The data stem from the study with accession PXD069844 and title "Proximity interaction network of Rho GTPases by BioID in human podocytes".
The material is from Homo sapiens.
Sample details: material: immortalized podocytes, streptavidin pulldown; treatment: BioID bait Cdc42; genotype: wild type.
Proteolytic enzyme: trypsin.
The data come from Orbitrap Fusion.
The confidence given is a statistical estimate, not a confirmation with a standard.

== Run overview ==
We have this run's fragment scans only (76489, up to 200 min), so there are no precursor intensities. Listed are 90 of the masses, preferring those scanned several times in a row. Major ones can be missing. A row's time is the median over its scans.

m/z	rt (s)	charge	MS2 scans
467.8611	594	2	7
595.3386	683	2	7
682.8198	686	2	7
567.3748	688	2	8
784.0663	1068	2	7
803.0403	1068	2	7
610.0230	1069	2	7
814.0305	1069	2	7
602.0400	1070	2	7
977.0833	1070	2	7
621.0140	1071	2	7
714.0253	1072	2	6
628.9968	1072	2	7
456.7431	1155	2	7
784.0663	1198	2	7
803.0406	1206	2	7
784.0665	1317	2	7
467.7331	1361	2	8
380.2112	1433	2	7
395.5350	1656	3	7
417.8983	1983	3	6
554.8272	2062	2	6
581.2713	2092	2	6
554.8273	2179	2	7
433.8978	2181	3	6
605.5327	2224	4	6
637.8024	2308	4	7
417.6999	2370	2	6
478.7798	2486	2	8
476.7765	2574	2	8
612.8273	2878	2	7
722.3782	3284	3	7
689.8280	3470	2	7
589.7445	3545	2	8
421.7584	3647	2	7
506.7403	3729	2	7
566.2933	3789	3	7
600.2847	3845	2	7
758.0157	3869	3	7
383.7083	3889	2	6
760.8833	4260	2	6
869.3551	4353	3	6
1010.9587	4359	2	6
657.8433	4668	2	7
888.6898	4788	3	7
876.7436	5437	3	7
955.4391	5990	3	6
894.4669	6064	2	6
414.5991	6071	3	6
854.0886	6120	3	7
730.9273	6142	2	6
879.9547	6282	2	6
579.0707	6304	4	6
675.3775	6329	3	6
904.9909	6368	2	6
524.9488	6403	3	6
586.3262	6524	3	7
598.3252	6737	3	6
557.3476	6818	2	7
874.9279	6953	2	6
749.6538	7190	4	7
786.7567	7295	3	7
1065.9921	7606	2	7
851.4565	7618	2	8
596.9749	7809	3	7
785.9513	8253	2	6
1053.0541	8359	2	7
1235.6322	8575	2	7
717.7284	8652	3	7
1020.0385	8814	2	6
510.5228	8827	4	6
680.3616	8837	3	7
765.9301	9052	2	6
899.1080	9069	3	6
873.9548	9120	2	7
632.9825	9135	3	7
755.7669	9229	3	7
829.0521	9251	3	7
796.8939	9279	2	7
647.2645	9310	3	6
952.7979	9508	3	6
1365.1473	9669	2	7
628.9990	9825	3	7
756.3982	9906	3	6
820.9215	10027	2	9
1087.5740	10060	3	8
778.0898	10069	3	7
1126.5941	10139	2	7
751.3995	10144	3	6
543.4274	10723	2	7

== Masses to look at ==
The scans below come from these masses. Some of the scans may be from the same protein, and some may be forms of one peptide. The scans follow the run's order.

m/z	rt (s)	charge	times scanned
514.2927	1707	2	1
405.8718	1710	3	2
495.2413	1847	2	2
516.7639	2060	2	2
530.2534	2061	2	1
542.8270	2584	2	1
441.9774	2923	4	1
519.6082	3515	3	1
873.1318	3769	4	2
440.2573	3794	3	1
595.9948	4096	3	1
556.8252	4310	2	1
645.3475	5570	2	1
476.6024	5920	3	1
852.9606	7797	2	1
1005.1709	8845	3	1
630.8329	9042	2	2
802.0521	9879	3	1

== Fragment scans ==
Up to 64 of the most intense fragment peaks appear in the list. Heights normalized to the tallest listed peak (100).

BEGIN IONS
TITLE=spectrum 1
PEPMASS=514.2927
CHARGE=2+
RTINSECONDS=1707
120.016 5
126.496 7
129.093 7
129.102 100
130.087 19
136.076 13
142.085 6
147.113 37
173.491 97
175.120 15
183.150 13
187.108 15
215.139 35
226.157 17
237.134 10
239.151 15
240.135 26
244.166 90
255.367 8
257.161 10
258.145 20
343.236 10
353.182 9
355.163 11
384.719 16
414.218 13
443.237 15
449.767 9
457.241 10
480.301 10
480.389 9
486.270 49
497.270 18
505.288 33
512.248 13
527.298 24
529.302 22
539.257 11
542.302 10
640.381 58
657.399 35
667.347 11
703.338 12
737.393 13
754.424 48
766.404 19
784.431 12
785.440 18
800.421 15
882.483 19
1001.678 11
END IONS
Ranked matches: {"ELQKGEVPK": 0.99}
Fragment assignments: 129.10 -> y1-H2O, 244.17 -> y2, 147.11 -> y1, 657.40 -> y6, 215.14 -> a2, 505.29 -> precursor-H2O^2+, 529.30 -> y5, 130.09 -> y1-NH3, 766.40 -> b7-H2O, 785.44 -> y7, 226.16 -> y2-H2O, 384.72 -> y7-NH3^2+, 784.43 -> b7, 667.35 -> b6-H2O, 343.24 -> y3, 353.18 -> b3-H2O, 449.77 -> y8^2+

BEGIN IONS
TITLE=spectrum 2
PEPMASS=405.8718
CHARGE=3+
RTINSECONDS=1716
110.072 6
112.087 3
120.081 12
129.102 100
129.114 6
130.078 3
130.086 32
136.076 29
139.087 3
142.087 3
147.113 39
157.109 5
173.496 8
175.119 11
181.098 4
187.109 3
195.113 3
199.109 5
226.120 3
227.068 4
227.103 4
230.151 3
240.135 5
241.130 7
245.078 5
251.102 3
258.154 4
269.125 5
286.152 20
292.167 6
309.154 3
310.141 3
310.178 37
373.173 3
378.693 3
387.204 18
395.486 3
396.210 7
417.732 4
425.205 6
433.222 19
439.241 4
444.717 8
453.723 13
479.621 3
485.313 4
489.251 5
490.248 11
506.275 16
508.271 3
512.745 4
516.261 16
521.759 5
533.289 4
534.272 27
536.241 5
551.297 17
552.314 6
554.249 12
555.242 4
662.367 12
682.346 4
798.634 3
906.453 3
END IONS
Ranked matches: {"REFTKEDYK": 0.99}
Fragment assignments: 129.10 -> y1-H2O, 147.11 -> y1, 310.18 -> y2, 130.09 -> y1-NH3, 136.08 -> Imm-Y, 534.27 -> b4, 286.15 -> b2, 433.22 -> b3, 387.20 -> b6-H2O^2+, 516.26 -> b4-H2O, 506.28 -> a4, 453.72 -> b7^2+, 120.08 -> Imm-F, 554.25 -> y4, 662.37 -> b5, 444.72 -> b7-H2O^2+, 396.21 -> b6^2+, 292.17 -> y2-H2O, 425.21 -> y3, 129.11 -> a1, 245.08 -> internal ED, 269.13 -> b2-NH3, 536.24 -> y4-H2O, 258.15 -> a2, 227.07 -> internal ED-H2O, 682.35 -> y5, 230.15 -> internal TK, 373.17 -> internal KED, 112.09 -> Imm-R-NH3

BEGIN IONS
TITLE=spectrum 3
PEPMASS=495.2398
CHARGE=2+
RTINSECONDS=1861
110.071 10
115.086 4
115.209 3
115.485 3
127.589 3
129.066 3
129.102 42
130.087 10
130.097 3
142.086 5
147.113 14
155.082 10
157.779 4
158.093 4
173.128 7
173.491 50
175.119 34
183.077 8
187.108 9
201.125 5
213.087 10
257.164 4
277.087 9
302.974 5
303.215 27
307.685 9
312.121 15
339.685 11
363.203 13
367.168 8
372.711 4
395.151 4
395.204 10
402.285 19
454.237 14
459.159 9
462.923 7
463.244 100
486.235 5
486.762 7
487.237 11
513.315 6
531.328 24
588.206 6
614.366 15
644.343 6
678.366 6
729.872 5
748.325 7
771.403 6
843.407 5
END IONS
Ranked matches: {"(pyro)-QAEM(ox)EVKR": 0.99}
Fragment assignments: 463.24 -> precursor-CH4SO^2+, 175.12 -> y1, 303.22 -> y2, 531.33 -> y4, 402.29 -> y3, 614.37 -> y5-CH4SO, 312.12 -> b3, 339.69 -> y5^2+, 395.20 -> y6-H2O^2+, 155.08 -> a2, 307.69 -> y5-CH4SO^2+, 459.16 -> b4, 183.08 -> b2, 513.32 -> y4-H2O, 588.21 -> b5, 678.37 -> y5, 486.24 -> precursor-H2O^2+, 257.16 -> y4-H2O^2+, 158.09 -> y1-NH3

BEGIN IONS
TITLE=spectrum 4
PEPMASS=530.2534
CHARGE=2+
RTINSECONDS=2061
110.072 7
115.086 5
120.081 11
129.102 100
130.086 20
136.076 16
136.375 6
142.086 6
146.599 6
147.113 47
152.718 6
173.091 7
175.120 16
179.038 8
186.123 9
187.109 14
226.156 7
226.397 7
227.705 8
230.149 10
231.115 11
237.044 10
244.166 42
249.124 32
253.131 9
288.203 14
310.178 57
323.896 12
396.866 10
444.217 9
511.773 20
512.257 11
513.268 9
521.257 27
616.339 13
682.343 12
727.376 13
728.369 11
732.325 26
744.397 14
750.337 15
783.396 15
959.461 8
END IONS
Against scan 2, the neutral mass is about 156.10 Da lighter. Shared peaks include scan 2's y1, y2 and y5.
Ranked matches: {"EFTKEDYK": 0.95}
Fragment assignments: 129.10 -> y1-H2O, 310.18 -> y2, 147.11 -> y1, 249.12 -> a2, 521.26 -> precursor-H2O^2+, 732.33 -> b6-H2O, 130.09 -> y1-NH3, 136.08 -> Imm-Y, 750.34 -> b6, 783.40 -> y6, 682.34 -> y5, 120.08 -> Imm-F

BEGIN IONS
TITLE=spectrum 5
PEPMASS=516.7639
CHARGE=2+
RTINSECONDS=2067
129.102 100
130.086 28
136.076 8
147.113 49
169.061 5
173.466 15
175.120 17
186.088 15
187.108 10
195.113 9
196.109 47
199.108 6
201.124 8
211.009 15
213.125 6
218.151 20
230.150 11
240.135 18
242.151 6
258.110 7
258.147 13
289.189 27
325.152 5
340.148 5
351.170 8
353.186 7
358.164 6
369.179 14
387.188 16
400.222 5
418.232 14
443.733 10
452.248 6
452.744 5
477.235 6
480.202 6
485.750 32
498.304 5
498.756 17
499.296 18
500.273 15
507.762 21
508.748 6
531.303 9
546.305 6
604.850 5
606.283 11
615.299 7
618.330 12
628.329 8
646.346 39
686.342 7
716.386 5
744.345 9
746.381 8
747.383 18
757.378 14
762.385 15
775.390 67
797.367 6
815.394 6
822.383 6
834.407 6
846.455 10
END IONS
Ranked matches: {"(fo)-TKEEVEAAK": 0.85}
Fragment assignments: 129.10 -> y1-H2O, 775.39 -> y7, 147.11 -> y1, 646.35 -> y6, 130.09 -> y1-NH3, 289.19 -> y3, 507.76 -> precursor-H2O^2+, 218.15 -> y2, 240.14 -> b2-H2O, 499.30 -> y5-H2O, 387.19 -> b3, 500.27 -> y5-NH3, 757.38 -> y7-H2O, 369.18 -> b3-H2O, 418.23 -> y4, 258.15 -> b2, 230.15 -> a2, 443.73 -> y8-NH3^2+, 744.35 -> b6, 628.33 -> y6-H2O, 201.12 -> y2-NH3, 615.30 -> b5, 815.39 -> b7, 358.16 -> internal EEV, 452.25 -> y8^2+, 797.37 -> b7-H2O, 400.22 -> y4-H2O

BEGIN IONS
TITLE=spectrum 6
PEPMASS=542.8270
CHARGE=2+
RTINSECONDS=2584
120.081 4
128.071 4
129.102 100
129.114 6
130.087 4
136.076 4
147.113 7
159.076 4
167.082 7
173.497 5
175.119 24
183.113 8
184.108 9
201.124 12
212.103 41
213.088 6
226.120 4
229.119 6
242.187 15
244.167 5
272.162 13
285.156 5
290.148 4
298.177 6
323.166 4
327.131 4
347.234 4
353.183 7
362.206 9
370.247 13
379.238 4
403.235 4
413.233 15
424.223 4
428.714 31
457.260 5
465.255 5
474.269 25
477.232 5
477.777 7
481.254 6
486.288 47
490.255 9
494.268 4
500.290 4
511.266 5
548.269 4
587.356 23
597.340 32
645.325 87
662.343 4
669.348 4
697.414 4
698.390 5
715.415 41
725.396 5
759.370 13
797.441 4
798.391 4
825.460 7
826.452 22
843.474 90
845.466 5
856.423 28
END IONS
Ranked matches: {"IKQQIALDR": 0.99}
Fragment assignments: 843.47 -> y7, 486.29 -> y8^2+, 715.42 -> y6, 474.27 -> y4, 175.12 -> y1, 587.36 -> y5, 826.45 -> y7-NH3, 413.23 -> y7-H2O^2+, 242.19 -> b2, 370.25 -> b3, 825.46 -> y7-H2O, 477.78 -> y8-NH3^2+, 129.11 -> Imm-R, 698.39 -> y6-NH3, 403.24 -> y3, 290.15 -> y2
Another precursor seems to contribute: IDPNPADSQK, 2+, precursor 542.77. Ions: 147.11 -> y1, 229.12 -> b2, 362.21 -> y3, 477.23 -> y4, 548.27 -> y5, 645.33 -> y6, 759.37 -> y7, 856.42 -> y8

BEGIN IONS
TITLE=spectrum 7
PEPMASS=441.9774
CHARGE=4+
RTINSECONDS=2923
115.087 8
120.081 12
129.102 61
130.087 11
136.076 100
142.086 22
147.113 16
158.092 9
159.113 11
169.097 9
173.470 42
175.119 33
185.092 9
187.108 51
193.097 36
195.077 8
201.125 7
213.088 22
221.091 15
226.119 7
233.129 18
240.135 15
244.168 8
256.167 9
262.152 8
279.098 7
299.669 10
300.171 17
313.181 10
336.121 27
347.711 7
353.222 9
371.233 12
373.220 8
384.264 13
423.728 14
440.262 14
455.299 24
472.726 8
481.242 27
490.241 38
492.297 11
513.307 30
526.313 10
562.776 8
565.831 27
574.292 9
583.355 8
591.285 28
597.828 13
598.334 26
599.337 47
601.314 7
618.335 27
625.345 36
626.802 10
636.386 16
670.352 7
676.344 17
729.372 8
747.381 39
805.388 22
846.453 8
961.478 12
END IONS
Ranked matches: {"K(cm)ALAAAGYDVEKNNSR": 0.70}
Fragment assignments: 136.08 -> Imm-Y, 747.38 -> y6, 490.24 -> y4, 175.12 -> y1, 513.31 -> b5, 591.29 -> y10^2+, 336.12 -> internal GYD, 481.24 -> y8^2+, 618.34 -> y5, 240.14 -> b2-H2O, 423.73 -> y7^2+, 371.23 -> b3, 961.48 -> y8, 159.11 -> a1, 626.80 -> y11^2+, 353.22 -> b3-H2O, 256.17 -> internal ALA, 574.29 -> b11^2+, 158.09 -> y1-NH3, 262.15 -> y2, 846.45 -> y7, 562.78 -> y9^2+, 472.73 -> y8-NH3^2+, 729.37 -> y6-H2O, 601.31 -> y5-NH3

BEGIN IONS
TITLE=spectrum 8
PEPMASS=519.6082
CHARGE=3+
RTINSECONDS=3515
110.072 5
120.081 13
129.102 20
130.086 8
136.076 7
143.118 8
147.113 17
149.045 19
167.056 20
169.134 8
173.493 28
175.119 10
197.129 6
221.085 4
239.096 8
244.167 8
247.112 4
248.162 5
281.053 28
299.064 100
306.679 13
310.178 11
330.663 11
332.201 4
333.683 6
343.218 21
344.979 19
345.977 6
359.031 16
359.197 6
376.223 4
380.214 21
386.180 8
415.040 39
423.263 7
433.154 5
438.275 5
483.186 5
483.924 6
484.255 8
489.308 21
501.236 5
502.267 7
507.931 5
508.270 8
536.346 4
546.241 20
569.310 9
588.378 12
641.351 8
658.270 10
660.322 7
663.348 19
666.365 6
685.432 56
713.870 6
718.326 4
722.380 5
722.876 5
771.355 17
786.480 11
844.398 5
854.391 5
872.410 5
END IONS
Ranked matches: {"IC(cm)RDPQTPVLQTK": 0.99}
Fragment assignments: 685.43 -> y6, 489.31 -> y4, 343.22 -> y6^2+, 546.24 -> b4, 129.10 -> y1-H2O, 771.36 -> b6, 147.11 -> y1, 588.38 -> y5, 786.48 -> y7, 130.09 -> y1-NH3, 386.18 -> b6^2+, 713.87 -> y12-NH3^2+, 359.20 -> y3-NH3, 722.88 -> y12^2+ iso1, 248.16 -> y2, 438.28 -> internal PVLQ, 872.41 -> b7, 433.15 -> internal C(cm)RD, 722.38 -> y12^2+, 854.39 -> b7-H2O, 247.11 -> a2, 376.22 -> y3

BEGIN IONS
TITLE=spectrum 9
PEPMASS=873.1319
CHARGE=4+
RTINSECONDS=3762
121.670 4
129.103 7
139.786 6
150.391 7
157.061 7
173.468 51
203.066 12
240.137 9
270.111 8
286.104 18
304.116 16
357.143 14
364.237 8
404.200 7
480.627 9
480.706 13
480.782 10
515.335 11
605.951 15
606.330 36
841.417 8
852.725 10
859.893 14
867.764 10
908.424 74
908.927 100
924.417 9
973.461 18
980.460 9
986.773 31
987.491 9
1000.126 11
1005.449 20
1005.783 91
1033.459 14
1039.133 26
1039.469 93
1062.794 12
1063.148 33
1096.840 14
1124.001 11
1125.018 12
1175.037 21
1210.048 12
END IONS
Ranked matches: {"SDTATGGESAGHATSSQEPSGC(cm)SDQRPAEDLNIR": 0.90}
Fragment assignments: 908.93 -> y16^2+ iso1, 1039.47 -> y30^3+ iso1, 908.42 -> y16^2+, 606.33 -> y10^2+, 1039.13 -> y30^3+, 1005.45 -> y29^3+, 286.10 -> b3-H2O, 304.12 -> b3, 605.95 -> y16^3+, 859.89 -> y15^2+, 357.14 -> b4-H2O, 203.07 -> b2, 1062.79 -> y31^3+, 1210.05 -> y22^2+, 515.34 -> y4, 1124.00 -> y20^2+, 852.73 -> y23^3+, 924.42 -> y26^3+

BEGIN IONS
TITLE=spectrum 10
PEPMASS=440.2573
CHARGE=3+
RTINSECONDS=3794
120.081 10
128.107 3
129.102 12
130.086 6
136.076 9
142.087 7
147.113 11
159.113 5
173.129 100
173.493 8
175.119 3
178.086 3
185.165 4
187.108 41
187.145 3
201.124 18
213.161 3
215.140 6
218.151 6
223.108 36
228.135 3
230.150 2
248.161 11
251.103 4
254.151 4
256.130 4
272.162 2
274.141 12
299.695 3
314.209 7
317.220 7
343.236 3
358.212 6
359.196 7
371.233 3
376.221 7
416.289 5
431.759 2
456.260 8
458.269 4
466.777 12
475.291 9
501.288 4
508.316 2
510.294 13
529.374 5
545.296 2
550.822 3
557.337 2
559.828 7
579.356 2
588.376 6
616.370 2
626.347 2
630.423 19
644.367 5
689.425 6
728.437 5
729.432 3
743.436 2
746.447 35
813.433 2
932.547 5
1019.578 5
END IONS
Ranked matches: {"SLVSK(cm)GTLVQTK": 0.75}
Fragment assignments: 173.13 -> a2, 187.11 -> internal VS, 746.45 -> y7, 201.12 -> b2, 510.29 -> y9^2+, 129.10 -> y1-H2O, 466.78 -> y8^2+, 274.14 -> internal SK(cm), 147.11 -> y1, 248.16 -> y2, 475.29 -> y4, 559.83 -> y10^2+, 376.22 -> y3, 359.20 -> y3-NH3, 314.21 -> internal TLV, 689.43 -> y6, 358.21 -> y3-H2O, 215.14 -> internal TL, 588.38 -> y5, 130.09 -> y1-NH3, 932.55 -> y8, 728.44 -> y7-H2O, 1019.58 -> y9, 159.11 -> internal VS-CO, 185.17 -> internal LV-CO, 501.29 -> y9-H2O^2+, 254.15 -> internal GTL-H2O, 256.13 -> internal SK(cm)-H2O, 228.14 -> internal VQ, 371.23 -> internal GTLV, 187.15 -> internal TL-CO, 213.16 -> internal LV, 550.82 -> y10-H2O^2+, 230.15 -> y2-H2O, 272.16 -> internal GTL, 616.37 -> y11^2+

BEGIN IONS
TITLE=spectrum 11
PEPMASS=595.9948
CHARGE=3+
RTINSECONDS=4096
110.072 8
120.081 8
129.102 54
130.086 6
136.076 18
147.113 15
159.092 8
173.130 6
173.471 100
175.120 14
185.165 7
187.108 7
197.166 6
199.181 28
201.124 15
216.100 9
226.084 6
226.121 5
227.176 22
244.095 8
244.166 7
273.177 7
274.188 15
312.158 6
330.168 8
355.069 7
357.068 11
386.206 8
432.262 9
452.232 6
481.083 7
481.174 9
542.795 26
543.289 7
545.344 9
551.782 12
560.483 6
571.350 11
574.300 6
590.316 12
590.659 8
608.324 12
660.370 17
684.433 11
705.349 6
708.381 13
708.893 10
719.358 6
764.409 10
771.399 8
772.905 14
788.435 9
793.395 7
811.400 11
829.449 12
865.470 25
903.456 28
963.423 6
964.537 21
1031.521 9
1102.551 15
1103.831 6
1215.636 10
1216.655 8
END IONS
Ranked matches: {"KLESILAQDQDLKER": 0.99}
Fragment assignments: 903.46 -> y7, 660.37 -> y5, 1102.55 -> y9, 772.91 -> y13^2+, 175.12 -> y1, 708.38 -> y12^2+, 551.78 -> y9^2+, 829.45 -> y14^2+, 608.32 -> y10^2+, 590.32 -> precursor-NH3^3+, 571.35 -> b5, 684.43 -> b6, 1215.64 -> y10, 788.44 -> y6, 1031.52 -> y8, 545.34 -> y4, 432.26 -> y3, 771.40 -> y6-NH3, 330.17 -> internal LES, 386.21 -> y6-NH3^2+, 273.18 -> y4^2+, 312.16 -> internal LES-H2O, 452.23 -> y7^2+

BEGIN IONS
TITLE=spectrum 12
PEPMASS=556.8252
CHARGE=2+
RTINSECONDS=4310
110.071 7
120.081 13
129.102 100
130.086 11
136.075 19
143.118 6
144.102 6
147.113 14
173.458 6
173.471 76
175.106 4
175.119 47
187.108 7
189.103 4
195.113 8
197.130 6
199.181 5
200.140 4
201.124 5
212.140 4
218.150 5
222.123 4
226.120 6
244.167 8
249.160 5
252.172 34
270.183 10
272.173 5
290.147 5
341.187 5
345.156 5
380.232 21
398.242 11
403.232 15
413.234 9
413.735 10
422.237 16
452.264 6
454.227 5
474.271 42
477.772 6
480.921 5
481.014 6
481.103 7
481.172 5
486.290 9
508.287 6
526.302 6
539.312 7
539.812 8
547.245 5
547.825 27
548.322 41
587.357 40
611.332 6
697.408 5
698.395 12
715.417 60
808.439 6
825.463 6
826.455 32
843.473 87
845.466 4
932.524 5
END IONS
Against scan 6, the neutral mass is about 28.00 Da heavier. The peaks in common include that scan's y1, y2, y3, y4, y5, y6, y7 and y8^2+. Moved by the same mass: that scan's b2 to 270.18, b3 to 398.24.
Ranked matches: {"(fo)-IKQQIALDR": 0.90}
Fragment assignments: 843.47 -> y7, 715.42 -> y6, 175.12 -> y1, 474.27 -> y4, 548.32 -> precursor-NH3^2+, 587.36 -> y5, 252.17 -> b2-H2O, 826.46 -> y7-NH3, 547.83 -> precursor-H2O^2+, 380.23 -> b3-H2O, 422.24 -> y7^2+, 403.23 -> y3, 698.40 -> y6-NH3, 398.24 -> b3, 270.18 -> b2, 413.23 -> y7-H2O^2+, 486.29 -> y8^2+, 825.46 -> y7-H2O, 508.29 -> b4-H2O, 477.77 -> y8-NH3^2+, 526.30 -> b4, 290.15 -> y2, 697.41 -> y6-H2O

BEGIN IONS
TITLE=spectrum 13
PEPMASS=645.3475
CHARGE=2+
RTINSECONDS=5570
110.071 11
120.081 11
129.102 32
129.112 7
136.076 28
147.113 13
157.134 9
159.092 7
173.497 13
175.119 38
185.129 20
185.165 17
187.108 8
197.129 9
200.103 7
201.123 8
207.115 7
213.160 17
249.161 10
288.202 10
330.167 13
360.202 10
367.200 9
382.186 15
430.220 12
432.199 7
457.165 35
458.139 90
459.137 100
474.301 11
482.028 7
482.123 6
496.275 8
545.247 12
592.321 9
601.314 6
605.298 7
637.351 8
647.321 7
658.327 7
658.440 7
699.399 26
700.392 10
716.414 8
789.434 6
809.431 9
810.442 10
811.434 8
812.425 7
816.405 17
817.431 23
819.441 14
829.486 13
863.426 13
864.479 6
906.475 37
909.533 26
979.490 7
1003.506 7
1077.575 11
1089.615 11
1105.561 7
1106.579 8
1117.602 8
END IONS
Ranked matches: {"LAAQSC(cm)ALSLVR": 0.90}
Fragment assignments: 175.12 -> y1, 906.48 -> y8, 185.13 -> b2, 816.41 -> b8, 819.44 -> y7, 474.30 -> y4, 367.20 -> b4-NH3, 157.13 -> a2, 1105.56 -> y10, 129.11 -> Imm-R

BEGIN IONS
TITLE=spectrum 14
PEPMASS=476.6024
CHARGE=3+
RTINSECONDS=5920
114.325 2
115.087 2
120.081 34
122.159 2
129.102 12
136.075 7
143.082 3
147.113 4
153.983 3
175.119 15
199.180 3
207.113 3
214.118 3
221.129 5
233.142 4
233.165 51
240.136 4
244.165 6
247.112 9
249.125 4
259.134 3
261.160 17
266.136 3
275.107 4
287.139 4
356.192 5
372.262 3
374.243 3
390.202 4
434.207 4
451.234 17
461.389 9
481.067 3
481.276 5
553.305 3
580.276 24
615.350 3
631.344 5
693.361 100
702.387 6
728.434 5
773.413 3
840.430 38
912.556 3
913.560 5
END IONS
Ranked matches: {"IC(cm)IQAILQDKPK": 0.90}
Fragment assignments: 129.10 -> y1-H2O, 247.11 -> a2, 244.17 -> y2, 728.43 -> y6, 275.11 -> b2, 147.11 -> y1, 615.35 -> y5, 912.56 -> y8, 372.26 -> y3

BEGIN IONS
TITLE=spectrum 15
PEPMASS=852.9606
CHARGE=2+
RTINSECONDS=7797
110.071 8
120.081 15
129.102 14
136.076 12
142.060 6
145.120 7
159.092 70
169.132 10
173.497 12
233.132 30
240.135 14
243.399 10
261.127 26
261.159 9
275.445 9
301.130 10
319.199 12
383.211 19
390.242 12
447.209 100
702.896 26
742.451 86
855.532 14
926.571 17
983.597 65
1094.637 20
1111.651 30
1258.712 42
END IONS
Ranked matches: {"M(ox)LWFQGAIPAAIATAK": 0.99}
Fragment assignments: 447.21 -> b3, 742.45 -> y8, 159.09 -> Imm-W, 983.60 -> y11, 1258.71 -> y13, 233.13 -> a2, 1111.65 -> y12, 261.13 -> b2, 383.21 -> b3-CH4SO, 926.57 -> y10, 120.08 -> Imm-F, 129.10 -> y1-H2O, 855.53 -> y9, 240.14 -> internal PAA, 319.20 -> y3

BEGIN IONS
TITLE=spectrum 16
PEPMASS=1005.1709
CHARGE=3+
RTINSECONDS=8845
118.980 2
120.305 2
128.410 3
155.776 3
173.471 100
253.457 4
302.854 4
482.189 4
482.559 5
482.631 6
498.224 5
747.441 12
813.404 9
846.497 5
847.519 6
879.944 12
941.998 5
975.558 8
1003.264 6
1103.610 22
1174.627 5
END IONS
Ranked matches: {"EAGLLEEAVAGSGAPGEVDSAGAEVTSALLSR": 0.60}
Fragment assignments: 1103.61 -> y11, 747.44 -> y7, 879.94 -> y18^2+, 813.40 -> b8, 975.56 -> y9, 498.22 -> internal PGEVD, 846.50 -> y8, 1174.63 -> y12

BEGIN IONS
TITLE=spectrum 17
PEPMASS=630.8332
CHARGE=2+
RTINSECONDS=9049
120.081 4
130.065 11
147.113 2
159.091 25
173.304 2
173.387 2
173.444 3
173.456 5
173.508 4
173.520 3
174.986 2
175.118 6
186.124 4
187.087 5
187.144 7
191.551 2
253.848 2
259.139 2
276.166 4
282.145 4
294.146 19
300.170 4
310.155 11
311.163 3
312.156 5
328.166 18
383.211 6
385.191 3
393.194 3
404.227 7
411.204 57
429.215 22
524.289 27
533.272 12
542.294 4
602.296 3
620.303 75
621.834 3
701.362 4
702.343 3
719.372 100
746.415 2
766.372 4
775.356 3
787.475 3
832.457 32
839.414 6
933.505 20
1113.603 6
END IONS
Ranked matches: {"AGAAGTLAEVSWK": 0.45, "AGAAGLTAEVSWK": 0.25}
The peaks leave doubt about the order of one residue pair.
Fragment assignments for the first candidate: 719.37 -> y6, 411.20 -> b6-H2O, 832.46 -> y7, 524.29 -> b7-H2O, 159.09 -> Imm-W, 429.22 -> b6, 933.51 -> y8, 328.17 -> b5, 310.16 -> b5-H2O, 701.36 -> y6-H2O, 542.29 -> b7, 702.34 -> y6-NH3, 621.83 -> precursor-H2O^2+, 147.11 -> y1

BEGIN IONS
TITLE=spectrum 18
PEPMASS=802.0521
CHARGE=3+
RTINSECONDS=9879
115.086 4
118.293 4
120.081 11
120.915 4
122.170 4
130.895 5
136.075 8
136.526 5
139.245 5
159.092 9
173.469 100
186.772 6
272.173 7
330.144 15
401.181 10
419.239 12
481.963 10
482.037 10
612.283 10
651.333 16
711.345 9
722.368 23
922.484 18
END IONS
Ranked matches: {"(pyro)-QFAAQTVGNTYGNFSLATMFPR": 0.90}
Fragment assignments: 722.37 -> y6, 922.48 -> y8, 651.33 -> y5, 330.14 -> b3, 419.24 -> y3, 120.08 -> Imm-F, 612.28 -> b6-H2O, 401.18 -> b4, 711.35 -> b7-H2O, 136.08 -> Imm-Y, 272.17 -> y2

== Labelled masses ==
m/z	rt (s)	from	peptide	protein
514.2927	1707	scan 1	ELQKGEVPK	TPX2
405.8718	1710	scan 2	REFTKEDYK	UBXN4
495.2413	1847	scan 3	(pyro)-QAEM(ox)EVKR	UBXN4
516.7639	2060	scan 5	(fo)-TKEEVEAAK	UBXN4
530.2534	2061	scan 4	EFTKEDYK	UBXN4
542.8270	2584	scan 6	IKQQIALDR	UBXN4
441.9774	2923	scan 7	K(cm)ALAAAGYDVEKNNSR (uncertain)	H1-4 (or a close relative), if the peptide is right
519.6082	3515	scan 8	IC(cm)RDPQTPVLQTK	TPX2
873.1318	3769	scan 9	SDTATGGESAGHATSSQEPSGC(cm)SDQRPAEDLNIR	UBXN4
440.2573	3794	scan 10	SLVSK(cm)GTLVQTK (uncertain)	H1-4 (or a close relative), if the peptide is right
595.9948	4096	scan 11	KLESILAQDQDLKER	DDX10
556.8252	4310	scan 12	(fo)-IKQQIALDR	UBXN4
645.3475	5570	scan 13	LAAQSC(cm)ALSLVR	DHX9
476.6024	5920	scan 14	IC(cm)IQAILQDKPK	TMEM214
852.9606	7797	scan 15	M(ox)LWFQGAIPAAIATAK	UBXN4
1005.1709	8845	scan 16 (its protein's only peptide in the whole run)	EAGLLEEAVAGSGAPGEVDSAGAEVTSALLSR (uncertain)	TAF5, if the peptide is right (rests on one peptide)
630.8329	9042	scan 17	AGAAGTLAEVSWK (only a guess)	-
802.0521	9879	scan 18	(pyro)-QFAAQTVGNTYGNFSLATMFPR	UBXN4

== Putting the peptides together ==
- Scans 1 and 8: 2 peptides of Targeting protein for Xklp2 (TPX2, Q9ULW0). These scans cover residues 363-375 and 557-565 of its 747 residues.
- Scans 2, 3, 4, 5, 6, 9, 12, 15 and 18: 8 peptides of UBX domain-containing protein 4 (UBXN4, Q92575). These scans cover residues 1-16, 165-198, 268-276, 286-294, 302-309 and 347-377 of its 508 residues.